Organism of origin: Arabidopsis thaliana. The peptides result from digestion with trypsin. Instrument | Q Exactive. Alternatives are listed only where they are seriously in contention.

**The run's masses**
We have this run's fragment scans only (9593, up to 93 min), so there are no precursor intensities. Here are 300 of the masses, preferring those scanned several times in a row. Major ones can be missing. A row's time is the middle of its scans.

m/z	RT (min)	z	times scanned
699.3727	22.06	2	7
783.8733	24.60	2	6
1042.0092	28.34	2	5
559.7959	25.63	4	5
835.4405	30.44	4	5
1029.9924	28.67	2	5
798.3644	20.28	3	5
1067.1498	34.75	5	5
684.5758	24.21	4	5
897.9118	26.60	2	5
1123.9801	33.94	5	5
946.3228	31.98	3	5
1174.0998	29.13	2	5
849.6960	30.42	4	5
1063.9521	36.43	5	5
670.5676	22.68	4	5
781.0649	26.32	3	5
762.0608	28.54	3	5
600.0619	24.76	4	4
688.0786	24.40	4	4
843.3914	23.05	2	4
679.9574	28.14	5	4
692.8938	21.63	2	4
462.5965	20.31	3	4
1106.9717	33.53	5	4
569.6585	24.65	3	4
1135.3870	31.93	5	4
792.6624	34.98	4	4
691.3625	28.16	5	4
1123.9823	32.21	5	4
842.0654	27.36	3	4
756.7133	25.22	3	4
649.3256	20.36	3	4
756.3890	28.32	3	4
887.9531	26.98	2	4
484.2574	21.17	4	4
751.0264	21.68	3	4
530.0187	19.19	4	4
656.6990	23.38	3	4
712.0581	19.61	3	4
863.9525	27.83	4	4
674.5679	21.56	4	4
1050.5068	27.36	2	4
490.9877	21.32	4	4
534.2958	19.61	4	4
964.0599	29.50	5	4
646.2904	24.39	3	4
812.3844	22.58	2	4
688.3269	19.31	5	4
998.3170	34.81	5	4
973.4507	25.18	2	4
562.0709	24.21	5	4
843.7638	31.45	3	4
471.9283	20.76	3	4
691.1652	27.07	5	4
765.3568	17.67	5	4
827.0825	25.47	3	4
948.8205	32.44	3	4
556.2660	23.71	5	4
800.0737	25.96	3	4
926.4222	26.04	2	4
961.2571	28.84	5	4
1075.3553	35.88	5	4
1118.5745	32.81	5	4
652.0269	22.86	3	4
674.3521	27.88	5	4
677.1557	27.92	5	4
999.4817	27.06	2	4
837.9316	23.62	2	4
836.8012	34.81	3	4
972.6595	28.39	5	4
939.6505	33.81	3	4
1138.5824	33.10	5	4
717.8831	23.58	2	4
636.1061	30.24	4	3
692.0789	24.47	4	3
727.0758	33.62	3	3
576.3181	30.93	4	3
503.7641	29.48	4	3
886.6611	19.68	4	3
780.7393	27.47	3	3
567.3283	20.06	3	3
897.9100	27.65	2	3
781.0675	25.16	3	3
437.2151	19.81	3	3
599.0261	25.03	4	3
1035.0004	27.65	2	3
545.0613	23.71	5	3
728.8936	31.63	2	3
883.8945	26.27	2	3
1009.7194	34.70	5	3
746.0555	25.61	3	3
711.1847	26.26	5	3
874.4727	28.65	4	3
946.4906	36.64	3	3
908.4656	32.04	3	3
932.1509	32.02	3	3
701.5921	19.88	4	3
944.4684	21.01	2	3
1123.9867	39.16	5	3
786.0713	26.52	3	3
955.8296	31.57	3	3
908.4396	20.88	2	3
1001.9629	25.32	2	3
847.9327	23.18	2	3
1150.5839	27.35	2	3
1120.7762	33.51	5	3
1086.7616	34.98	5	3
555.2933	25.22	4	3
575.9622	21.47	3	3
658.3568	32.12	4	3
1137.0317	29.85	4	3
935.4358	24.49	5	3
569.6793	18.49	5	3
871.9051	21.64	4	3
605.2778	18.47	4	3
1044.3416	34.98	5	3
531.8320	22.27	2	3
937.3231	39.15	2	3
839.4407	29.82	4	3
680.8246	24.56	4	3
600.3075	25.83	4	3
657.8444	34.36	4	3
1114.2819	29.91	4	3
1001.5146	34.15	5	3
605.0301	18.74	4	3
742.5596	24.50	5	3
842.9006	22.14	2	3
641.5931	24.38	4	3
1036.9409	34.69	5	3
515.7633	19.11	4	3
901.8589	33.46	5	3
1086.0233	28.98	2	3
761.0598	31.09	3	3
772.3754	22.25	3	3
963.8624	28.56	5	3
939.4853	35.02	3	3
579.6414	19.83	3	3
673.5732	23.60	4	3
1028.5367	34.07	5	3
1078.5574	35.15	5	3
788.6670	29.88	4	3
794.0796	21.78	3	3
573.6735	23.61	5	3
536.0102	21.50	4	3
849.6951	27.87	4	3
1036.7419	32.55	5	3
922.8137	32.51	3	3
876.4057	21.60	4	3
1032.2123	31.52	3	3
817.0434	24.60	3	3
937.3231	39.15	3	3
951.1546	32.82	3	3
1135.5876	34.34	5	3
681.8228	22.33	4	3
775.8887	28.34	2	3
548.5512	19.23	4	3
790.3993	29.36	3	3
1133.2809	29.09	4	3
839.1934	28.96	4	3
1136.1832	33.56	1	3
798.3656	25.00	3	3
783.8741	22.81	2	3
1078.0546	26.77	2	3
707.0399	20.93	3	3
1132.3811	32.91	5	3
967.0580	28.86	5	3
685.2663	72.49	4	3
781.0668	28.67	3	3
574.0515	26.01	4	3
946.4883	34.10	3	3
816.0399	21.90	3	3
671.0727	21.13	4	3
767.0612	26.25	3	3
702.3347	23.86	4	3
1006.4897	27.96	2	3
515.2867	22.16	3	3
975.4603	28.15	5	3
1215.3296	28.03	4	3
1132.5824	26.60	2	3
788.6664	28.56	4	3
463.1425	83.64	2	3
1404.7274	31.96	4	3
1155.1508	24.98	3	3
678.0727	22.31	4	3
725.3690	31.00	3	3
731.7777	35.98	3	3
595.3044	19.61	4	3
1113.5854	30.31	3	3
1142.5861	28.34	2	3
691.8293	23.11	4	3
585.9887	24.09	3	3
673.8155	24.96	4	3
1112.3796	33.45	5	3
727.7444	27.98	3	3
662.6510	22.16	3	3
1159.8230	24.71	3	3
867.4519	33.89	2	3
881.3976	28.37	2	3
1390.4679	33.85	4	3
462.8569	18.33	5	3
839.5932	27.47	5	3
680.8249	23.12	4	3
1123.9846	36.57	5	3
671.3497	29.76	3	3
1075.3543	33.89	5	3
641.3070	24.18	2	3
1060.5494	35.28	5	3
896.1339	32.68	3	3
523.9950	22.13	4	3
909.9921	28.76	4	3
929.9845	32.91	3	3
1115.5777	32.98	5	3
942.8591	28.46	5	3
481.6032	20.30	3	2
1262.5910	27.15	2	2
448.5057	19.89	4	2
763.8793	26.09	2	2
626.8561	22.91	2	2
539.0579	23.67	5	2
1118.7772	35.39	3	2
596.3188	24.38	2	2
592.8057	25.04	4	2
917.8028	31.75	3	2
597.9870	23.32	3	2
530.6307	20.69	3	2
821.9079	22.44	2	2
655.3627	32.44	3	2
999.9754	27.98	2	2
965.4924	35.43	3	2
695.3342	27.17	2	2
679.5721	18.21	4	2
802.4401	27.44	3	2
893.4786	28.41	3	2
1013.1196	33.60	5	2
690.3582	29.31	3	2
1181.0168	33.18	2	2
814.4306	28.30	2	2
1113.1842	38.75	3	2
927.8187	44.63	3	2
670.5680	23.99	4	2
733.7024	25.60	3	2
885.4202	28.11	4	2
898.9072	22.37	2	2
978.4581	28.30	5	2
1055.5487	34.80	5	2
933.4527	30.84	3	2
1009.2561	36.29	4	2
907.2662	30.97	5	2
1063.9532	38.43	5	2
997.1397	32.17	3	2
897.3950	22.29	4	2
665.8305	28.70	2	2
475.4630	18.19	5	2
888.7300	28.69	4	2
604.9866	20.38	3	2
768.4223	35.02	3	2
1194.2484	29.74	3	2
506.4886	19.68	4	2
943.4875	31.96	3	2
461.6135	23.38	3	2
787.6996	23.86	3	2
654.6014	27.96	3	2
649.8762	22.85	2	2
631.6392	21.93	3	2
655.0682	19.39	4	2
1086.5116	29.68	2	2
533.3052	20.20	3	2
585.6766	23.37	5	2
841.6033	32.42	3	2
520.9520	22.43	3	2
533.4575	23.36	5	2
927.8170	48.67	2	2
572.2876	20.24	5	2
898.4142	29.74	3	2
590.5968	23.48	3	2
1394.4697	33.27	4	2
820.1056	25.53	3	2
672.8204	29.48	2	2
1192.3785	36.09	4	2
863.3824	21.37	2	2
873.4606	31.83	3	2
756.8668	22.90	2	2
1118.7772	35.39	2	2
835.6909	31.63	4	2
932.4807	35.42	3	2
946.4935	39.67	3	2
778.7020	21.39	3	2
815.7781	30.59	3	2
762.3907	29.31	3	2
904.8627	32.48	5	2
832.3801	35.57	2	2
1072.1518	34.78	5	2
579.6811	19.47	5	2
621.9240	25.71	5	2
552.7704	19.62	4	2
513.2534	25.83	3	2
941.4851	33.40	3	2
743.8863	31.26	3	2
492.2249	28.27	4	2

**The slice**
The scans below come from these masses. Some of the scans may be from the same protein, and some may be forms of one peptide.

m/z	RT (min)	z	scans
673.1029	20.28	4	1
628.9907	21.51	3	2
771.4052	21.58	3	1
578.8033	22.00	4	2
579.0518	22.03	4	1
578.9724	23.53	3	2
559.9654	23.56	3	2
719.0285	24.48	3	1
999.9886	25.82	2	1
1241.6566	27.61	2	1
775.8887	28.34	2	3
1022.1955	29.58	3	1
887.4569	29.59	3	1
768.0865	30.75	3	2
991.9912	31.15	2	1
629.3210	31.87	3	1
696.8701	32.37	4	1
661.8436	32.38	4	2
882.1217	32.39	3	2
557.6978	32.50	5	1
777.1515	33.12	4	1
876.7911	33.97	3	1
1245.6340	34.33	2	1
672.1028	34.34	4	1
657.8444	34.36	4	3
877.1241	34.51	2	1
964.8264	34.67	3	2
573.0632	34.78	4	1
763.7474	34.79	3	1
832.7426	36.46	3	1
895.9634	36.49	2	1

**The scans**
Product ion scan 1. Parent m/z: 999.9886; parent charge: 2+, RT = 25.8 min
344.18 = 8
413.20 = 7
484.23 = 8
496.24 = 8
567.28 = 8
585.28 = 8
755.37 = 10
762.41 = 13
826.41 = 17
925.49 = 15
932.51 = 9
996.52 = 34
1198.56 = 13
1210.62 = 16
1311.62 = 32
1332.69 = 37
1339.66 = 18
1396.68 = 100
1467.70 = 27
Top hit: ELTSTAGEDVAVAM[+15.9949]NTFVK
Estimated probability: 0.99
Source protein: At1g63610 (F24D7.19, Q9CAC8)
Peak labels: 755.37 is y6 | 826.41 is y7 | 925.49 is y8 | 996.52 is y9 | 1210.62 is y11 | 1339.66 is y12 | 1396.68 is y13 | 1467.70 is y14 | 344.18 is b3 | 762.41 is y7-CH4SO | 1332.69 is y13-CH4SO | 413.20 is b4-H2O | 585.28 is b6-H2O

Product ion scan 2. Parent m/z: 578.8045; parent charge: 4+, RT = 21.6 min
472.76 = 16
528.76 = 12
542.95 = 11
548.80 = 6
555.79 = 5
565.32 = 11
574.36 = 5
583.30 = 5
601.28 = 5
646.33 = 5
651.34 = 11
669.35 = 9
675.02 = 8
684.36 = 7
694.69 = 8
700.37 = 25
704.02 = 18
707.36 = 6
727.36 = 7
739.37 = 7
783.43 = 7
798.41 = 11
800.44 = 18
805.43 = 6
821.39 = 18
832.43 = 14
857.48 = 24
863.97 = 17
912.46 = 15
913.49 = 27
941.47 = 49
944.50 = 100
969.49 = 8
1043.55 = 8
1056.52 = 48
Top hit: NVSGEVIRWNNVSGPEKIDAK
Estimated probability: 0.90
Source protein: At1g63610 (F24D7.19, Q9CAC8)
Peak labels: 574.36 is y5 | 800.44 is y7 | 857.48 is y8 | 944.50 is y9 | 472.76 is y9++ | 863.97 is y15++ | 913.49 is y16++ | 700.37 is y19+++ | 783.43 is y7-NH3 | 798.41 is y14-H2O++ | 969.49 is y17-NH3++

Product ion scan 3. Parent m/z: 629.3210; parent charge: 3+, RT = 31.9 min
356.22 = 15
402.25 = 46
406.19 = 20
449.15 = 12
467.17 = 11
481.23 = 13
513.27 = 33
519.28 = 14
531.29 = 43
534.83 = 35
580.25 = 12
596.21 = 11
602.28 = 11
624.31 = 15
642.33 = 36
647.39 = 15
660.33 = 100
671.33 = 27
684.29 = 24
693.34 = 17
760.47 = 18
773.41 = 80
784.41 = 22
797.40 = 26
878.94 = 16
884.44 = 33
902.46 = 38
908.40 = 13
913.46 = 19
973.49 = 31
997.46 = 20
Top hit: KYIELLEAEIEELNR + an aluminium ion in place of three protons (+23.958 Da) (site open)
Estimated probability: 0.90
Source protein: At1g63610 (F24D7.19, Q9CAC8)
Peak labels: 402.25 is y3 | 531.29 is y4 | 660.33 is y5 | 773.41 is y6 | 902.46 is y7 | 973.49 is y8 | 671.33 is b5 | 784.41 is b6 | 913.46 is b7 | 513.27 is y4-H2O | 642.33 is y5-H2O | 884.44 is y7-H2O

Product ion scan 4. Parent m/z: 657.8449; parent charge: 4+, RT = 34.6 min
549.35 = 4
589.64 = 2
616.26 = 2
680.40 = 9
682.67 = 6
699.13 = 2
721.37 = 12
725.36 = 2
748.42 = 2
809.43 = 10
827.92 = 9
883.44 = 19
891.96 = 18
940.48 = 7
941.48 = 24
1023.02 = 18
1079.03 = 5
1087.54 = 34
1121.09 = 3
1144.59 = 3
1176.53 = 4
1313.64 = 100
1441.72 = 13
Top hit: DILLEYVQNVKPEFMEMFVKR
Estimated probability: 0.99
Source protein: At1g63610 (F24D7.19, Q9CAC8)
Peak labels: 549.35 is y4 | 680.40 is y5 | 809.43 is y6 | 940.48 is y7 | 1087.54 is y8 | 1313.64 is y10 | 1441.72 is y11 | 721.37 is y11++ | 827.92 is y13++ | 891.96 is y14++ | 941.48 is y15++ | 1023.02 is y16++ | 725.36 is y17+++ | 883.44 is y14-NH3++ | 1079.03 is y17-NH3++

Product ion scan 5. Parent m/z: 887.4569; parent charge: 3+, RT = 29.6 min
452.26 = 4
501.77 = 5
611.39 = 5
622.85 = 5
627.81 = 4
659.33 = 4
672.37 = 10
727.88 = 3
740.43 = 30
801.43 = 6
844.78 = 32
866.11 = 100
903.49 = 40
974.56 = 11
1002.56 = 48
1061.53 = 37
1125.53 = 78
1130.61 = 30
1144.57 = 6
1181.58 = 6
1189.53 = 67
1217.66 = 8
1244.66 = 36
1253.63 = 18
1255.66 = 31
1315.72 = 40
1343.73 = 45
Top hit: RDILLEYVQNVKPEFM[+15.9949]EM[+15.9949]FVK
Estimated probability: 0.90
Source protein: At1g63610 (F24D7.19, Q9CAC8)
Peak labels: 1189.53 is y9 | 659.33 is y10++ | 611.39 is b5 | 740.43 is b6 | 903.49 is b7 | 1002.56 is b8 | 1130.61 is b9 | 1244.66 is b10 | 622.85 is b10++ | 1343.73 is b11 | 672.37 is b11++ | 1125.53 is y9-CH4SO | 1253.63 is y10-CH4SO | 974.56 is a8

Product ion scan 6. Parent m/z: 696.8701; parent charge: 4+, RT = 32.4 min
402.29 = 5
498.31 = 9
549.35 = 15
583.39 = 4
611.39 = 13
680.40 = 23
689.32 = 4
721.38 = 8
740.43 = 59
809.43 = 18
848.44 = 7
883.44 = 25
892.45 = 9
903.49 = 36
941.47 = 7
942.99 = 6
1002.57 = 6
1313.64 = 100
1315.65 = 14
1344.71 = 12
Against scan 4, the neutral mass is about 156.10 Da heavier. Shared peaks include that scan's y4, y5, y6, y10, y11++ and y15++.
Top hit: RDILLEYVQNVKPEFMEMFVKR
Estimated probability: 0.99
Source protein: At1g63610 (F24D7.19, Q9CAC8)
Peak labels: 402.29 is y3 | 549.35 is y4 | 680.40 is y5 | 809.43 is y6 | 1313.64 is y10 | 721.38 is y11++ | 941.47 is y15++ | 498.31 is b4 | 611.39 is b5 | 740.43 is b6 | 903.49 is b7 | 1002.57 is b8 | 883.44 is y14-NH3++ | 583.39 is a5

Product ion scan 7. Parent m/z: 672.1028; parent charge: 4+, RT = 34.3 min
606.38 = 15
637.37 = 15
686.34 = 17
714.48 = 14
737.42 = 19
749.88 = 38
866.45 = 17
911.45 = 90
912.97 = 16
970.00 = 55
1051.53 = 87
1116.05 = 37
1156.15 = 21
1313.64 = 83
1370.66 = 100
Top hit: DILLEYVQNVKPEFMEMFVK[+57.0215]R
Estimated probability: 0.35
Next best: other (0.65)
Source protein: At1g63610 (F24D7.19, Q9CAC8), if the peptide is right
Peak labels: 606.38 is y4 | 737.42 is y5 | 866.45 is y6 | 1370.66 is y10 | 749.88 is y11++ | 970.00 is y15++ | 1051.53 is y16++ | 1116.05 is y17++ | 911.45 is y14-H2O++

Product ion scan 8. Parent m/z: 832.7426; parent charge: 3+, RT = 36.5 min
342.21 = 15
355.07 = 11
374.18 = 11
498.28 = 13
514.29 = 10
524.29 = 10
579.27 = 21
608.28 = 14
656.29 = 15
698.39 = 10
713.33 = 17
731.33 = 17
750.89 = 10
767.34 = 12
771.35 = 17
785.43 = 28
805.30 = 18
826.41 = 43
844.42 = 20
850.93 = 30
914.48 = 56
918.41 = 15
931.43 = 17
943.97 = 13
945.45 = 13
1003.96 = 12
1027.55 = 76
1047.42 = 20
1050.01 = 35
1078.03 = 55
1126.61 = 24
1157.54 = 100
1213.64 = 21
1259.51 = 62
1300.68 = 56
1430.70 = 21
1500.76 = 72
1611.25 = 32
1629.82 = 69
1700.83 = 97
Top hit: DILLEYVQNVKPEFMEMFVK + an aluminium ion in place of three protons (+23.958 Da) (site open)
Estimated probability: 0.40
Next best: other (0.60)
Source protein: At1g63610 (F24D7.19, Q9CAC8), if the peptide is right
Peak labels: 524.29 is y4 | 931.43 is y7 | 1157.54 is y9 | 579.27 is y9++ | 1078.03 is y17++ | 342.21 is b3 | 608.28 is b5 | 771.35 is b6 | 767.34 is y6-NH3

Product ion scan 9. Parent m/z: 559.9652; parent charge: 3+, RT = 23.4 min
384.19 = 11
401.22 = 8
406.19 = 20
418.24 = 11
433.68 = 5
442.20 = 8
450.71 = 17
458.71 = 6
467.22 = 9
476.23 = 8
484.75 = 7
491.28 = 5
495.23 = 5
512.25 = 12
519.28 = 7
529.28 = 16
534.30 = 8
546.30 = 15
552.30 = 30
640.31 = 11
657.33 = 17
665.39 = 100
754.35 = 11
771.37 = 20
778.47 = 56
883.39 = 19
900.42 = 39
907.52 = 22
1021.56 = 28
Top hit: KSANQQNEILEYLK
Estimated probability: 0.99
Source protein: At1g63610 (F24D7.19, Q9CAC8)
Peak labels: 552.30 is y4 | 665.39 is y5 | 778.47 is y6 | 907.52 is y7 | 1021.56 is y8 | 401.22 is b4 | 529.28 is b5 | 657.33 is b6 | 771.37 is b7 | 900.42 is b8 | 450.71 is b8++ | 534.30 is y4-H2O | 384.19 is b4-NH3 | 512.25 is b5-NH3 | 640.31 is b6-NH3 | 754.35 is b7-NH3 | 883.39 is b8-NH3 | 442.20 is b8-NH3++ | 519.28 is int. ILEY

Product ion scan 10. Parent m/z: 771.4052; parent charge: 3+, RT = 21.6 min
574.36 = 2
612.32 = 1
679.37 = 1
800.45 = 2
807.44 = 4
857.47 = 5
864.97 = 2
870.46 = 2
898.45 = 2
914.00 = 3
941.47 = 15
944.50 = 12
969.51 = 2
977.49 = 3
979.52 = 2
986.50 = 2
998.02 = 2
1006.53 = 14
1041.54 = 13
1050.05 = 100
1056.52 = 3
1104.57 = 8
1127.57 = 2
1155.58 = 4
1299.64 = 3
The same neutral mass as scan 2, in a different charge state and at about the same time. The peaks in common include that scan's y5, y7, y8 and y9.
Top hit: NVSGEVIRWNNVSGPEKIDAK
Estimated probability: 0.90
Source protein: At1g63610 (F24D7.19, Q9CAC8)
Peak labels: 574.36 is y5 | 800.45 is y7 | 857.47 is y8 | 944.50 is y9 | 807.44 is y14++ | 1006.53 is y18++ | 1050.05 is y19++ | 1041.54 is b9 | 1155.58 is b10 | 969.51 is y17-NH3++ | 998.02 is y18-NH3++

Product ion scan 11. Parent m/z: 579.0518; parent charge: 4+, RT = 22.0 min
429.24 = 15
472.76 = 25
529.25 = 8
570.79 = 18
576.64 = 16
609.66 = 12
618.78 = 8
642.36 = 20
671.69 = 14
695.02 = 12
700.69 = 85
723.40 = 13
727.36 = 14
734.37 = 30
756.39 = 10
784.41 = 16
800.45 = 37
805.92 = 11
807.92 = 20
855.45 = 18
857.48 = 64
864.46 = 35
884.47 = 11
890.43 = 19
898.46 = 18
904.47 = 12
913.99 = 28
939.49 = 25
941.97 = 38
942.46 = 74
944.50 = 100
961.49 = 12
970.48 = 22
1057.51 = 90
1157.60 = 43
Compared with scan 10, this peptide measures about 0.98 Da heavier. Recurring here: scan 10's y7, y8 and y9. Shifted by that mass, divided by the ion's charge: that scan's y14++ to 807.92.
Top hit: NVSGEVIRWN[+0.9840]NVSGPEKIDAK
Estimated probability: 0.50
Next best: NVSGEVIRWNN[+0.9840]VSGPEKIDAK (0.45)
Source protein: At1g63610 (F24D7.19, Q9CAC8)
Peak labels under the best match: 800.45 is y7 | 857.48 is y8 | 429.24 is y8++ | 944.50 is y9 | 472.76 is y9++ | 1157.60 is y11 | 807.92 is y14++ | 864.46 is y15++ | 576.64 is y15+++ | 913.99 is y16++ | 609.66 is y16+++ | 671.69 is y18+++ | 700.69 is y19+++ | 805.92 is b15++ | 570.79 is y11-NH3++ | 855.45 is y15-H2O++

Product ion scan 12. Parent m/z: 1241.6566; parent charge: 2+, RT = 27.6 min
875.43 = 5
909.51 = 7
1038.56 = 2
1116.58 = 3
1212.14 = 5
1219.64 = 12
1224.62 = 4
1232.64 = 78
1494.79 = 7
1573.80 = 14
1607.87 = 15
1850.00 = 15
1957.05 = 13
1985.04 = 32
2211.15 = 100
Top hit: NAQYRLELQQSLEQVALPEPR
Estimated probability: 0.90
Source protein: At1g63610 (F24D7.19, Q9CAC8)
Peak labels: 909.51 is y8 | 1038.56 is y9 | 1494.79 is y13 | 1607.87 is y14 | 1850.00 is y16 | 875.43 is b7 | 1116.58 is b9 | 1573.80 is b13 | 1985.04 is b17 | 2211.15 is b19 | 1957.05 is a17 | 1232.64 is prec-H2O++

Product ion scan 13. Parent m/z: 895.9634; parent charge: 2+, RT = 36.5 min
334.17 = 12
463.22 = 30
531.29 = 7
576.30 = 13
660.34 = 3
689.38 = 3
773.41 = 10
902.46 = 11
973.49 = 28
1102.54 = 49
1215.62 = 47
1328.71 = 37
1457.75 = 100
Against scan 3, this peptide measures about 95.03 Da lighter. The peaks in common include scan 3's y4, y5, y6, y7 and y8. Shifted by that mass: that scan's b5 to 576.30 (b4 here), b6 to 689.38 (b5 here).
Top hit: [+57.0215]-YIELLEAEIEELNR
Estimated probability: 0.70
Next best: other (0.30)
Source protein: At1g63610 (F24D7.19, Q9CAC8), if the peptide is right
Peak labels: 531.29 is y4 | 660.34 is y5 | 773.41 is y6 | 902.46 is y7 | 973.49 is y8 | 1102.54 is y9 | 1215.62 is y10 | 1328.71 is y11 | 1457.75 is y12 | 334.17 is b2 | 576.30 is b4 | 689.38 is b5

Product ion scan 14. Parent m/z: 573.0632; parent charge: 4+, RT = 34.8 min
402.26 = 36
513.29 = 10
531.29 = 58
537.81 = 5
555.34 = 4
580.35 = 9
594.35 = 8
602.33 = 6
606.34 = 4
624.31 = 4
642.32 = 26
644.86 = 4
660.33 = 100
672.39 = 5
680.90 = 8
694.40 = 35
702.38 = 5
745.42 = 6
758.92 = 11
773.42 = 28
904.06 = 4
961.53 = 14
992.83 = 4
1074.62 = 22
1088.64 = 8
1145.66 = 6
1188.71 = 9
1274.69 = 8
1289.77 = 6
Compared with scan 3, the neutral mass is about 403.28 Da heavier. Recurring here: scan 3's y4, y5 and y6. Moved by the same mass: that scan's b5 to 1074.62 (b9 here).
Top hit: IDAKKYIELLEAEIEELNR
Estimated probability: 0.90
Source protein: At1g63610 (F24D7.19, Q9CAC8)
Peak labels: 531.29 is y4 | 660.33 is y5 | 773.42 is y6 | 961.53 is b8 | 1074.62 is b9 | 537.81 is b9++ | 594.35 is b10++ | 694.40 is b12++ | 758.92 is b13++ | 642.32 is y5-H2O | 702.38 is b6-NH3

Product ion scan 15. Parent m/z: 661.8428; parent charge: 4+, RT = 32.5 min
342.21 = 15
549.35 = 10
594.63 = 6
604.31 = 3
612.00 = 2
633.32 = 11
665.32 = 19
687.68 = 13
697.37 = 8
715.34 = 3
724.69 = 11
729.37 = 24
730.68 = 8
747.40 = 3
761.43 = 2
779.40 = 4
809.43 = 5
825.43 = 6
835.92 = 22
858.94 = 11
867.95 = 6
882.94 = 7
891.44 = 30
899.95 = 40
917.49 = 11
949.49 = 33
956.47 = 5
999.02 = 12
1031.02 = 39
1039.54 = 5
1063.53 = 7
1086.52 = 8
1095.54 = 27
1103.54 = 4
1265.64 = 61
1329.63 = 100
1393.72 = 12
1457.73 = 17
Relative to scan 4, the neutral mass is about 15.99 Da heavier. Recurring here: that scan's y4. Shifted by that mass: scan 4's y6 to 825.43, y7 to 956.47, y8 to 1103.54, y10 to 1329.63, y11 to 1457.73.
Top hit: DILLEYVQNVKPEFMEM[+15.9949]FVKR
Estimated probability: 0.60
Next best: DILLEYVQNVKPEFM[+15.9949]EMFVKR (0.40)
Source protein: At1g63610 (F24D7.19, Q9CAC8)
Peak labels under the best match: 549.35 is y4 | 825.43 is y6 | 956.47 is y7 | 1103.54 is y8 | 1329.63 is y10 | 665.32 is y10++ | 1457.73 is y11 | 729.37 is y11++ | 835.92 is y13++ | 899.95 is y14++ | 949.49 is y15++ | 633.32 is y15+++ | 1031.02 is y16++ | 687.68 is y16+++ | 1095.54 is y17++ | 747.40 is b6 | 761.43 is y6-CH4SO | 1039.54 is y8-CH4SO | 1086.52 is y8-NH3 | 1265.64 is y10-CH4SO | 1393.72 is y11-CH4SO | 697.37 is y11-CH4SO++ | 867.95 is y14-CH4SO++ | 891.44 is y14-NH3++ | 917.49 is y15-CH4SO++ | 999.02 is y16-CH4SO++ | 342.21 is int. NVK

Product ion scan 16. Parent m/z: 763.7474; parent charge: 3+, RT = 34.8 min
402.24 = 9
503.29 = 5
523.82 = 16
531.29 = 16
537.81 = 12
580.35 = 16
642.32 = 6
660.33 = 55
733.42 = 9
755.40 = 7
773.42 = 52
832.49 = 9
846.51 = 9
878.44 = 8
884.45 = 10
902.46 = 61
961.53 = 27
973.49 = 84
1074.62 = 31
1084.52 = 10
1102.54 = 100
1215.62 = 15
The same neutral mass as scan 14, in a different charge state and at about the same time. The peaks in common include that scan's b8, b9, b9++, y4, y5 and y6.
Top hit: IDAKKYIELLEAEIEELNR
Estimated probability: 0.99
Source protein: At1g63610 (F24D7.19, Q9CAC8)
Peak labels: 402.24 is y3 | 531.29 is y4 | 660.33 is y5 | 773.42 is y6 | 902.46 is y7 | 973.49 is y8 | 1102.54 is y9 | 1215.62 is y10 | 832.49 is b7 | 961.53 is b8 | 1074.62 is b9 | 537.81 is b9++ | 642.32 is y5-H2O | 755.40 is y6-H2O | 884.45 is y7-H2O | 1084.52 is y9-H2O

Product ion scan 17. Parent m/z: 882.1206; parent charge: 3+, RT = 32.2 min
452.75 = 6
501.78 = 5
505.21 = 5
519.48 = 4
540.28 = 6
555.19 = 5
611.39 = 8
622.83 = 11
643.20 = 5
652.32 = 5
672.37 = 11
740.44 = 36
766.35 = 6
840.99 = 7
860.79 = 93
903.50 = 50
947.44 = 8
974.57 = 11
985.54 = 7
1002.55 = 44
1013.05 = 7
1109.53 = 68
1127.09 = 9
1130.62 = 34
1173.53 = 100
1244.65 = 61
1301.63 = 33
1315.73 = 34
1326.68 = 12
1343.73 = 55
Relative to scan 5, this peptide measures about 16.01 Da lighter. Recurring here: that scan's b5, b6, b7, b8, b9, b10, b11 and b11++. Shifted by that mass: that scan's y9 to 1173.53.
Top hit: RDILLEYVQNVKPEFMEM[+15.9949]FVK
Estimated probability: 0.75
Next best: RDILLEYVQNVKPEFM[+15.9949]EMFVK (0.20)
Source protein: At1g63610 (F24D7.19, Q9CAC8)
Peak labels under the best match: 540.28 is y4 | 947.44 is y7 | 1173.53 is y9 | 1301.63 is y10 | 611.39 is b5 | 740.44 is b6 | 903.50 is b7 | 1002.55 is b8 | 501.78 is b8++ | 1130.62 is b9 | 1244.65 is b10 | 622.83 is b10++ | 1343.73 is b11 | 672.37 is b11++ | 1109.53 is y9-CH4SO | 985.54 is b8-NH3 | 1326.68 is b11-NH3 | 974.57 is a8 | 1315.73 is a11 | 860.79 is prec-CH4SO+++ | 505.21 is int. PEFM | 555.19 is int. FMEM[+15.9949]

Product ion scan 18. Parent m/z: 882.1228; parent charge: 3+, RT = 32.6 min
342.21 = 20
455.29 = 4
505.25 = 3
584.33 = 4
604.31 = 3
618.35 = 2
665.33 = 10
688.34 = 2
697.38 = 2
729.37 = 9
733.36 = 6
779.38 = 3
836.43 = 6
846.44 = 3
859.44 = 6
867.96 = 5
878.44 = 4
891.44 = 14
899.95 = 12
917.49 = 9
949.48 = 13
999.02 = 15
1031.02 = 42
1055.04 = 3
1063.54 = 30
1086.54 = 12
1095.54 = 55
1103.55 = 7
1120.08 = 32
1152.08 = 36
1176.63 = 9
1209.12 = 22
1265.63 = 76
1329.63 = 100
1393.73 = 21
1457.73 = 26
Compared with scan 4, the neutral mass is about 16.00 Da heavier. Shifted by that mass, divided by the ion's charge: scan 4's y8 to 1103.55, y10 to 1329.63, y11 to 1457.73, y11++ to 729.37, y14++ to 899.95.
Top hit: DILLEYVQNVKPEFMEM[+15.9949]FVKR
Estimated probability: 0.50
Next best: DILLEYVQNVKPEFM[+15.9949]EMFVKR (0.40)
Source protein: At1g63610 (F24D7.19, Q9CAC8)
Peak labels under the best match: 1103.55 is y8 | 1329.63 is y10 | 665.33 is y10++ | 1457.73 is y11 | 729.37 is y11++ | 899.95 is y14++ | 949.48 is y15++ | 1031.02 is y16++ | 1095.54 is y17++ | 1152.08 is y18++ | 455.29 is b4 | 584.33 is b5 | 1265.63 is y10-CH4SO | 1393.73 is y11-CH4SO | 891.44 is y14-NH3++ | 917.49 is y15-CH4SO++ | 999.02 is y16-CH4SO++ | 1063.54 is y17-CH4SO++ | 1086.54 is y17-H2O++ | 1120.08 is y18-CH4SO++ | 342.21 is int. NVK

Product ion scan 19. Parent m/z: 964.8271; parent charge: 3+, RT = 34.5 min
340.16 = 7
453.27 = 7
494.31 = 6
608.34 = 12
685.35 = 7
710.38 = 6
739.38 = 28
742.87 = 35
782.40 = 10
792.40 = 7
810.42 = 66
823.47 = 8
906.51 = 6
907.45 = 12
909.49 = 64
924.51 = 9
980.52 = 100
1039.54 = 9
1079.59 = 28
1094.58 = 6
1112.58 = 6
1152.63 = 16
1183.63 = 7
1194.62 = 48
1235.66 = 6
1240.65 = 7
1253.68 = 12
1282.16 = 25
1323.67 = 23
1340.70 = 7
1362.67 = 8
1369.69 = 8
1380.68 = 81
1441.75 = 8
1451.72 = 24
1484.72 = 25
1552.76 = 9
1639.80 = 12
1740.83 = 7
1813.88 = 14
Top hit: SLEPQNLKELTSTAGEDVAVAMNTFVK
Estimated probability: 0.99
Source protein: At1g63610 (F24D7.19, Q9CAC8)
Peak labels: 608.34 is y5 | 739.38 is y6 | 810.42 is y7 | 909.49 is y8 | 980.52 is y9 | 1079.59 is y10 | 1194.62 is y11 | 1323.67 is y12 | 1380.68 is y13 | 1451.72 is y14 | 1552.76 is y15 | 1639.80 is y16 | 1740.83 is y17 | 1112.58 is y21++ | 1282.16 is y24++ | 782.40 is b7 | 1039.54 is b9 | 1152.63 is b10 | 1253.68 is b11 | 1340.70 is b12 | 1441.75 is b13 | 1813.88 is b17 | 907.45 is b17++ | 792.40 is y7-H2O | 1362.67 is y13-H2O | 1235.66 is b11-H2O | 710.38 is int. PQNLKE

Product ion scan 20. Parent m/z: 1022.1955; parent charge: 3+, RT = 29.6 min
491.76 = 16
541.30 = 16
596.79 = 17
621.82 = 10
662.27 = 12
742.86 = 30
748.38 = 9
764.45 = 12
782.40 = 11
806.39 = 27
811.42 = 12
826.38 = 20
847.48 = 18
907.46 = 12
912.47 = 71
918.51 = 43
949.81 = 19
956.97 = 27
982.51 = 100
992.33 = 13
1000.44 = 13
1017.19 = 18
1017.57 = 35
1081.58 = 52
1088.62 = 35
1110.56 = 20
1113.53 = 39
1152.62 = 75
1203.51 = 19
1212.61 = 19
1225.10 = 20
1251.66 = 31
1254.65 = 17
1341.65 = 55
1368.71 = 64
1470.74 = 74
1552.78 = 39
Relative to scan 19, this peptide measures about 172.11 Da heavier. The peaks in common include that scan's b7, b10 and b17++. Moved by the same mass: scan 19's y7 to 982.51 (y8 here), y8 to 1081.58 (y9 here), y13 to 1552.78 (y14 here).
Top hit: SLEPQNLKELTSTAGEDVAVAM[+15.9949]NTFVKR
Estimated probability: 0.90
Source protein: At1g63610 (F24D7.19, Q9CAC8)
Peak labels: 764.45 is y6 | 982.51 is y8 | 491.76 is y8++ | 1081.58 is y9 | 541.30 is y9++ | 748.38 is y13++ | 1552.78 is y14 | 912.47 is y25+++ | 782.40 is b7 | 1152.62 is b10 | 907.46 is b17++ | 956.97 is b18++ | 847.48 is y7-CH4SO | 918.51 is y8-CH4SO | 1088.62 is y10-CH4SO

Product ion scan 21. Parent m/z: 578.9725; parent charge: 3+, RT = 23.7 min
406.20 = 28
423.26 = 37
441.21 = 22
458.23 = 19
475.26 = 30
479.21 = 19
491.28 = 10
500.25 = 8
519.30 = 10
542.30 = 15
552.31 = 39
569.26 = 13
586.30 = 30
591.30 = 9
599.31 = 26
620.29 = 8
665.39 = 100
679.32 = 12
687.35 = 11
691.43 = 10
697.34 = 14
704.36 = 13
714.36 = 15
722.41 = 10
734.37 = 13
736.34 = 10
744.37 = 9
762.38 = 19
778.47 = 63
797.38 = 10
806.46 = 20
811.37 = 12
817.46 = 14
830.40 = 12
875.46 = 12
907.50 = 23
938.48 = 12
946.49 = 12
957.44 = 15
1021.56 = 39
Top hit: K[+57.0215]SANQQNEILEYLK
Estimated probability: 0.45
Next best: [+57.0215]-KSANQQNEILEYLK (0.25); other (0.30)
Source protein: At1g63610 (F24D7.19, Q9CAC8), if the peptide is right
Peak labels under the best match: 423.26 is y3 | 552.31 is y4 | 665.39 is y5 | 778.47 is y6 | 907.50 is y7 | 1021.56 is y8 | 458.23 is b4 | 586.30 is b5 | 714.36 is b6 | 957.44 is b8 | 479.21 is b8++ | 687.35 is y11-H2O++ | 441.21 is b4-NH3 | 569.26 is b5-NH3 | 697.34 is b6-NH3 | 811.37 is b7-NH3

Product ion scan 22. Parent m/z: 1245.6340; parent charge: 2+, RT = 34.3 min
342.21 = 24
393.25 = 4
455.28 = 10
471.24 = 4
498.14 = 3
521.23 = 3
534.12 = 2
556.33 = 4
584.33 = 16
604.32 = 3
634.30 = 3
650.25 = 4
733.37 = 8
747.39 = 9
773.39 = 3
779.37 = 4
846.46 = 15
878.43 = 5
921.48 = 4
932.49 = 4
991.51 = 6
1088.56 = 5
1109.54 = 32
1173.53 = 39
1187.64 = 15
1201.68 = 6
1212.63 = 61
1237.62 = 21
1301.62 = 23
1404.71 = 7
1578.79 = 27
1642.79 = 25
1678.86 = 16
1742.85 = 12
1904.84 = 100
Top hit: DILLEYVQNVKPEFM[+15.9949]EMFVK selected as M+2
Estimated probability: 0.60
Next best: DILLEYVQNVKPEFMEM[+15.9949]FVK selected as M+2 (0.25)
Source protein: At1g63610 (F24D7.19, Q9CAC8)
Peak labels under the best match: 393.25 is y3 | 1173.53 is y9 | 1301.62 is y10 | 1642.79 is y13 | 342.21 is b3 | 455.28 is b4 | 584.33 is b5 | 747.39 is b6 | 846.46 is b7 | 1088.56 is b9 | 1187.64 is b10 | 1237.62 is y10-CH4SO | 1578.79 is y13-CH4SO | 556.33 is a5 | 1212.63 is prec-CH4SO++

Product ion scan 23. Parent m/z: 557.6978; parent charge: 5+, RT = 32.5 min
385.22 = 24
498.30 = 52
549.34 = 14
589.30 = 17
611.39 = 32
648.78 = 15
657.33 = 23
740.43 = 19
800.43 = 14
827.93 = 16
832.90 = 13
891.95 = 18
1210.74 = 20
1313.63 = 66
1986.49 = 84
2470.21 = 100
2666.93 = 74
Same neutral mass as scan 6, at another charge and at about the same time. Shared peaks include that scan's b4, b5, b6, y4 and y10.
Top hit: RDILLEYVQNVKPEFMEMFVKR
Estimated probability: 0.90
Source protein: At1g63610 (F24D7.19, Q9CAC8)
Peak labels: 549.34 is y4 | 1313.63 is y10 | 657.33 is y10++ | 827.93 is y13++ | 891.95 is y14++ | 385.22 is b3 | 498.30 is b4 | 611.39 is b5 | 740.43 is b6

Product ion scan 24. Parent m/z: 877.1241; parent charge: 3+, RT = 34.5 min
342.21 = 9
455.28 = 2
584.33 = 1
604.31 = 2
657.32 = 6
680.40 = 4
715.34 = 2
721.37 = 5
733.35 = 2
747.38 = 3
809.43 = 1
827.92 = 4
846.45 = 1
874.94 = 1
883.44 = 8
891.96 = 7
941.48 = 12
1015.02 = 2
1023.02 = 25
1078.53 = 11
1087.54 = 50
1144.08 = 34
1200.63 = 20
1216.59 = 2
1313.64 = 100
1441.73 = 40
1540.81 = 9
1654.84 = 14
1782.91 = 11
Top hit: DILLEYVQNVKPEFMEMFVKR selected as M+1
Estimated probability: 0.99
Source protein: At1g63610 (F24D7.19, Q9CAC8)
Peak labels: 680.40 is y5 | 809.43 is y6 | 1087.54 is y8 | 1216.59 is y9 | 1313.64 is y10 | 657.32 is y10++ | 1441.73 is y11 | 721.37 is y11++ | 1540.81 is y12 | 1654.84 is y13 | 827.92 is y13++ | 1782.91 is y14 | 891.96 is y14++ | 941.48 is y15++ | 1023.02 is y16++ | 1144.08 is y18++ | 1200.63 is y19++ | 455.28 is b4 | 584.33 is b5 | 846.45 is b7 | 883.44 is y14-NH3++ | 1078.53 is y17-H2O++ | 342.21 is int. NVK

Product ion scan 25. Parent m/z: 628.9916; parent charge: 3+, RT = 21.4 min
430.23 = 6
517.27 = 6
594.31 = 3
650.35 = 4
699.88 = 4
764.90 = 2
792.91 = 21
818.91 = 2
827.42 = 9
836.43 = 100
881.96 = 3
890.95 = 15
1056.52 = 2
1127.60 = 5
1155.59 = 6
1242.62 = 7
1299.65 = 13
Relative to scan 2, this peptide measures about 427.24 Da lighter. Moved by the same mass, divided by the ion's charge: scan 2's y9 to 517.27 (y5 here), y15++ to 650.35 (y11++ here), y16++ to 699.88 (y12++ here).
Top hit: NVSGEVIRWNNVSGPEK
Estimated probability: 0.90
Source protein: At1g63610 (F24D7.19, Q9CAC8)
Peak labels: 430.23 is y4 | 517.27 is y5 | 650.35 is y11++ | 699.88 is y12++ | 792.91 is y14++ | 836.43 is y15++ | 1155.59 is b10 | 827.42 is y15-H2O++ | 1127.60 is a10

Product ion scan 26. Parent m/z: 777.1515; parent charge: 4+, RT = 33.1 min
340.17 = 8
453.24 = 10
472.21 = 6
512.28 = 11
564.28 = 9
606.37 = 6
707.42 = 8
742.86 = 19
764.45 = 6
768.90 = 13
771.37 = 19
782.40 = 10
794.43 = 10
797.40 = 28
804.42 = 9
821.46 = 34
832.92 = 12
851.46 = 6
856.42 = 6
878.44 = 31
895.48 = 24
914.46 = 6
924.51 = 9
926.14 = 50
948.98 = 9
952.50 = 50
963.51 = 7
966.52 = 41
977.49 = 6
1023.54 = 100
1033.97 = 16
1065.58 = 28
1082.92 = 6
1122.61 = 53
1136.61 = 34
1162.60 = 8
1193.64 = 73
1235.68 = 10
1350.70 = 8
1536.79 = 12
Top hit: SLEPQNLKELTSTAGEDVAVAMNTFVK[+57.0215]R
Estimated probability: 0.40
Next best: other (0.60)
Source protein: At1g63610 (F24D7.19, Q9CAC8), if the peptide is right
Peak labels: 606.37 is y4 | 707.42 is y5 | 821.46 is y6 | 952.50 is y7 | 1023.54 is y8 | 512.28 is y8++ | 1122.61 is y9 | 1193.64 is y10 | 1536.79 is y13 | 768.90 is y13++ | 797.40 is y14++ | 832.92 is y15++ | 977.49 is y18++ | 1162.60 is y21++ | 926.14 is y25+++ | 782.40 is b7

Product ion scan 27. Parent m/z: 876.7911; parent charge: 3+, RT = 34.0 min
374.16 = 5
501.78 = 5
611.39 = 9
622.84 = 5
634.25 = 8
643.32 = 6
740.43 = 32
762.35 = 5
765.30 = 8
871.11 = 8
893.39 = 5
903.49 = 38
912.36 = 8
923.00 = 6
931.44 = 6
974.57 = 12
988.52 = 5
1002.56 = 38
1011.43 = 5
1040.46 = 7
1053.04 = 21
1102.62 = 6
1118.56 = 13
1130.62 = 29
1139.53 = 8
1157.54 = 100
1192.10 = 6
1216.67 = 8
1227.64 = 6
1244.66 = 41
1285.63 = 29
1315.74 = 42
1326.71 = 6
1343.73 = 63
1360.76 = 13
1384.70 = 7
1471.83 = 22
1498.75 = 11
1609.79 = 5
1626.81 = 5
Against scan 5, this peptide measures about 32.00 Da lighter. Shared peaks include that scan's b5, b6, b7, b8, b9, b10, b10++ and b11. Moved by the same mass, divided by the ion's charge: scan 5's y9 to 1157.54, y10++ to 643.32.
Top hit: RDILLEYVQNVKPEFMEMFVK
Estimated probability: 0.99
Source protein: At1g63610 (F24D7.19, Q9CAC8)
Peak labels: 931.44 is y7 | 1157.54 is y9 | 1285.63 is y10 | 643.32 is y10++ | 1384.70 is y11 | 1498.75 is y12 | 1626.81 is y13 | 611.39 is b5 | 740.43 is b6 | 903.49 is b7 | 1002.56 is b8 | 501.78 is b8++ | 1130.62 is b9 | 1244.66 is b10 | 622.84 is b10++ | 1343.73 is b11 | 1471.83 is b12 | 923.00 is b15++ | 988.52 is b16++ | 1053.04 is b17++ | 1118.56 is b18++ | 1192.10 is b19++ | 1139.53 is y9-H2O | 1609.79 is y13-NH3 | 1227.64 is b10-NH3 | 1326.71 is b11-NH3 | 974.57 is a8 | 1102.62 is a9 | 1216.67 is a10 | 1315.74 is a11 | 871.11 is prec-NH3+++ | 634.25 is int. PEFME | 765.30 is int. PEFMEM

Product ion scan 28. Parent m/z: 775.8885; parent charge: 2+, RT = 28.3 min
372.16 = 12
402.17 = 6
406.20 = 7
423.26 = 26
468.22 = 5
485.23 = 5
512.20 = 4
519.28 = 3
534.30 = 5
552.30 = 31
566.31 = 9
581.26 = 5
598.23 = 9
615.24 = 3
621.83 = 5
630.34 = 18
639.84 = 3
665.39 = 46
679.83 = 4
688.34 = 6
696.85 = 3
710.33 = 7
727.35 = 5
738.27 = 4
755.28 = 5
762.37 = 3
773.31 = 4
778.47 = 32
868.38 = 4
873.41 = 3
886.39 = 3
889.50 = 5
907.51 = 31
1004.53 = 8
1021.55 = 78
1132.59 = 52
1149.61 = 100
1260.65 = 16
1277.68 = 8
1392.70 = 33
Against scan 9, this peptide measures about 127.11 Da lighter. Recurring here: that scan's y4, y5, y6, y7 and y8. Shifted by that mass: scan 9's b5 to 402.17 (b4 here), b8 to 773.31 (b7 here).
Top hit: SAN[+0.9840]QQNEILEYLK
Estimated probability: 0.98
Source protein: At1g63610 (F24D7.19, Q9CAC8)
Peak labels: 423.26 is y3 | 552.30 is y4 | 665.39 is y5 | 778.47 is y6 | 907.51 is y7 | 1021.55 is y8 | 1149.61 is y9 | 1277.68 is y10 | 1392.70 is y11 | 696.85 is y11++ | 402.17 is b4 | 773.31 is b7 | 886.39 is b8 | 534.30 is y4-H2O | 889.50 is y7-H2O | 1004.53 is y8-NH3 | 1132.59 is y9-NH3 | 566.31 is y9-H2O++ | 1260.65 is y10-NH3 | 630.34 is y10-H2O++ | 688.34 is y11-NH3++ | 868.38 is b8-H2O | 485.23 is int. QNEI | 519.28 is int. ILEY

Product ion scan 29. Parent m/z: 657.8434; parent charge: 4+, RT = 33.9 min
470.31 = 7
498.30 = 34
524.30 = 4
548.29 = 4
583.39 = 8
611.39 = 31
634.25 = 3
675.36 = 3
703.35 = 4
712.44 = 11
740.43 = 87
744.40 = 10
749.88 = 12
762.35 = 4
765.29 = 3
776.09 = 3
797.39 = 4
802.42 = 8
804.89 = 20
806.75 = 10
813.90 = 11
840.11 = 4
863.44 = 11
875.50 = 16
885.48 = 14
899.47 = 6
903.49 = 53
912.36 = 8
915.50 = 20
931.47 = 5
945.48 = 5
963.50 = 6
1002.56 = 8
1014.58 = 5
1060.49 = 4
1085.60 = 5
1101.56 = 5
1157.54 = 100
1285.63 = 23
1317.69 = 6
The same neutral mass as scan 27, in a different charge state and at about the same time. The peaks in common include scan 27's b5, b6, b7, b8, y9 and y10.
Top hit: RDILLEYVQNVKPEFMEMFVK
Estimated probability: 0.99
Source protein: At1g63610 (F24D7.19, Q9CAC8)
Peak labels: 524.30 is y4 | 1060.49 is y8 | 1157.54 is y9 | 1285.63 is y10 | 749.88 is y12++ | 813.90 is y13++ | 863.44 is y14++ | 498.30 is b4 | 611.39 is b5 | 740.43 is b6 | 903.49 is b7 | 1002.56 is b8 | 804.89 is y13-H2O++ | 885.48 is b7-H2O | 583.39 is a5 | 875.50 is a7 | 765.29 is int. PEFMEM

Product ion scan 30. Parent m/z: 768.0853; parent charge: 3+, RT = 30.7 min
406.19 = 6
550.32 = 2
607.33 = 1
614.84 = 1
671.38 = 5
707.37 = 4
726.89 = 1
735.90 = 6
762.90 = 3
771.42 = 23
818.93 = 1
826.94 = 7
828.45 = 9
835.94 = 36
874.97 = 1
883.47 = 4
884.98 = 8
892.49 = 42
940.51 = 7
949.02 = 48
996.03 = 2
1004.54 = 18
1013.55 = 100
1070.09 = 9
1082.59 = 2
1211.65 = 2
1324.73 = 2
Top hit: YIELLEAEIEELNRQVGRK
Estimated probability: 0.99
Source protein: At1g63610 (F24D7.19, Q9CAC8)
Peak labels: 550.32 is y9++ | 614.84 is y10++ | 671.38 is y11++ | 735.90 is y12++ | 771.42 is y13++ | 835.94 is y14++ | 892.49 is y15++ | 949.02 is y16++ | 1013.55 is y17++ | 1070.09 is y18++ | 406.19 is b3 | 1082.59 is y9-NH3 | 1211.65 is y10-NH3 | 1324.73 is y11-NH3 | 726.89 is y12-H2O++ | 762.90 is y13-NH3++ | 826.94 is y14-H2O++ | 883.47 is y15-H2O++ | 940.51 is y16-NH3++ | 1004.54 is y17-H2O++

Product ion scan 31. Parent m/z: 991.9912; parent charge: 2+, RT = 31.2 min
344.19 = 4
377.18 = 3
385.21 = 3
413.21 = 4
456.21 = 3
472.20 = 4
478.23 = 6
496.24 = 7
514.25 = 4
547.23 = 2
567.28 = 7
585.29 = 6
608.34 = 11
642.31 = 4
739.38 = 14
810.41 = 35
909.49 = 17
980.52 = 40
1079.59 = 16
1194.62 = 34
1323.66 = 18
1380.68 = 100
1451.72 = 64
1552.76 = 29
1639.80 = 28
Compared with scan 1, this peptide measures about 15.99 Da lighter. Moved by the same mass: scan 1's y6 to 739.38, y8 to 909.49, y9 to 980.52, y11 to 1194.62, y12 to 1323.66.
Top hit: ELTSTAGEDVAVAMNTFVK
Estimated probability: 0.99
Source protein: At1g63610 (F24D7.19, Q9CAC8)
Peak labels: 608.34 is y5 | 739.38 is y6 | 909.49 is y8 | 980.52 is y9 | 1079.59 is y10 | 1194.62 is y11 | 1323.66 is y12 | 1380.68 is y13 | 1451.72 is y14 | 1552.76 is y15 | 1639.80 is y16 | 413.21 is b4-H2O | 514.25 is b5-H2O | 585.29 is b6-H2O | 642.31 is b7-H2O | 385.21 is int. DVAV

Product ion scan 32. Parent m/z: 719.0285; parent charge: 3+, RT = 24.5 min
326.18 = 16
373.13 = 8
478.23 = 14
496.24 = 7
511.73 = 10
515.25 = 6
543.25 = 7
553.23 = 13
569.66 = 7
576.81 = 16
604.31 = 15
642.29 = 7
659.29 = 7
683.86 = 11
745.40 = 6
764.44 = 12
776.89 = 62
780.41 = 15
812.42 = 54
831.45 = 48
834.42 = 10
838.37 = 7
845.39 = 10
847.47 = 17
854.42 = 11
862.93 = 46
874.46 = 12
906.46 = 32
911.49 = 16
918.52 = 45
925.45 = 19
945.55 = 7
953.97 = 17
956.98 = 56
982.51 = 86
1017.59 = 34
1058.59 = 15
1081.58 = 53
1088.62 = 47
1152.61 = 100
Compared with scan 1, the neutral mass is about 156.10 Da heavier. Shifted by that mass: scan 1's y6 to 911.49 (y7 here), y7 to 982.51 (y8 here), y8 to 1081.58 (y9 here), y9 to 1152.61 (y10 here).
Top hit: ELTSTAGEDVAVAM[+15.9949]NTFVKR
Estimated probability: 0.99
Source protein: At1g63610 (F24D7.19, Q9CAC8)
Peak labels: 764.44 is y6 | 911.49 is y7 | 982.51 is y8 | 1081.58 is y9 | 1152.61 is y10 | 576.81 is y10++ | 683.86 is y12++ | 776.89 is y14++ | 812.42 is y15++ | 862.93 is y16++ | 906.46 is y17++ | 956.98 is y18++ | 847.47 is y7-CH4SO | 918.52 is y8-CH4SO | 1017.59 is y9-CH4SO | 1088.62 is y10-CH4SO | 780.41 is y15-CH4SO++ | 854.42 is y16-NH3++ | 874.46 is y17-CH4SO++ | 326.18 is b3-H2O

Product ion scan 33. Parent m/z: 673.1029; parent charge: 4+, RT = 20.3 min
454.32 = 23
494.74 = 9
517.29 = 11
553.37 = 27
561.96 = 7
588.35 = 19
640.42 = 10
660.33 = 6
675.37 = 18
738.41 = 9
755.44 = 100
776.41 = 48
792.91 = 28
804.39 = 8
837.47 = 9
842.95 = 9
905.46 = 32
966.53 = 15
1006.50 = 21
Top hit: RLLAVSDPNQM[+15.9949]KTNVTETSAADLAK
Estimated probability: 0.90
Source protein: At1g63610 (F24D7.19, Q9CAC8)
Peak labels: 517.29 is y5 | 675.37 is y7 | 776.41 is y8 | 905.46 is y9 | 1006.50 is y10 | 454.32 is b4 | 553.37 is b5 | 640.42 is b6 | 755.44 is b7 | 966.53 is b9 | 792.91 is b14++ | 561.96 is b15+++ | 494.74 is y10-H2O++ | 738.41 is b7-NH3

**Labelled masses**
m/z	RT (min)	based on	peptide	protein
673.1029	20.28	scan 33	RLLAVSDPNQM[+15.9949]KTNVTETSAADLAK	F24D7.19
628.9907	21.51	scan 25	NVSGEVIRWNNVSGPEK	F24D7.19
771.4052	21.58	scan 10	NVSGEVIRWNNVSGPEKIDAK	F24D7.19
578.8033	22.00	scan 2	NVSGEVIRWNNVSGPEKIDAK	F24D7.19
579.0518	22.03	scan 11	NVSGEVIRWN[+0.9840]NVSGPEKIDAK (site uncertain)	F24D7.19
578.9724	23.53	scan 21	K[+57.0215]SANQQNEILEYLK (only a guess)	F24D7.19, if the peptide is right
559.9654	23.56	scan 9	KSANQQNEILEYLK	F24D7.19
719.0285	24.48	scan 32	ELTSTAGEDVAVAM[+15.9949]NTFVKR	F24D7.19
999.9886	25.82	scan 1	ELTSTAGEDVAVAM[+15.9949]NTFVK	F24D7.19
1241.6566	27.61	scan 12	NAQYRLELQQSLEQVALPEPR	F24D7.19
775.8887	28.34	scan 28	SAN[+0.9840]QQNEILEYLK	F24D7.19
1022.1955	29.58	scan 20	SLEPQNLKELTSTAGEDVAVAM[+15.9949]NTFVKR	F24D7.19
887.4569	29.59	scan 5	RDILLEYVQNVKPEFM[+15.9949]EM[+15.9949]FVK	F24D7.19
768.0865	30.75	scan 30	YIELLEAEIEELNRQVGRK	F24D7.19
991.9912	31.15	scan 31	ELTSTAGEDVAVAMNTFVK	F24D7.19
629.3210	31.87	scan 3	KYIELLEAEIEELNR with an aluminium ion in place of three protons (+23.958 Da); the site is not settled	F24D7.19
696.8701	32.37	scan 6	RDILLEYVQNVKPEFMEMFVKR	F24D7.19
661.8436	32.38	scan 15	DILLEYVQNVKPEFMEM[+15.9949]FVKR (site uncertain)	F24D7.19
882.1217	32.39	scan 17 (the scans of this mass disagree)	RDILLEYVQNVKPEFMEM[+15.9949]FVK (site uncertain)	F24D7.19
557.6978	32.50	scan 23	RDILLEYVQNVKPEFMEMFVKR	F24D7.19
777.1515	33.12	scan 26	SLEPQNLKELTSTAGEDVAVAMNTFVK[+57.0215]R (only a guess)	F24D7.19, if the peptide is right
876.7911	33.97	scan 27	RDILLEYVQNVKPEFMEMFVK	F24D7.19
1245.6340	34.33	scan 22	DILLEYVQNVKPEFM[+15.9949]EMFVK selected as M+2 (site uncertain)	F24D7.19
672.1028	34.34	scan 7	DILLEYVQNVKPEFMEMFVK[+57.0215]R (only a guess)	F24D7.19, if the peptide is right
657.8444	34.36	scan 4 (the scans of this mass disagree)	DILLEYVQNVKPEFMEMFVKR	F24D7.19
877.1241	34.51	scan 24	DILLEYVQNVKPEFMEMFVKR selected as M+1	F24D7.19
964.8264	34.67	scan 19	SLEPQNLKELTSTAGEDVAVAMNTFVK	F24D7.19
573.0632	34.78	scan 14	IDAKKYIELLEAEIEELNR	F24D7.19
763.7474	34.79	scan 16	IDAKKYIELLEAEIEELNR	F24D7.19
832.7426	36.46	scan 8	DILLEYVQNVKPEFMEMFVK, carrying an aluminium ion in place of three protons (+23.958 Da) at an undetermined site (only a guess)	F24D7.19, if the peptide is right
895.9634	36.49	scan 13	[+57.0215]-YIELLEAEIEELNR (uncertain)	F24D7.19, if the peptide is right

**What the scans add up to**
- Scans 1, 2, 3, 4, 5, 6, 9, 10, 11, 12, 14, 15, 16, 17, 18, 19, 20, 22, 23, 24, 25, 27, 28, 29, 30, 31, 32 and 33: 17 peptides of At1g63610 (F24D7.19, Q9CAC8). These scans cover residues 86-107, 159-179 and 195-300 of its 340 residues. Scans 7, 8, 13, 21 and 26 may belong here too.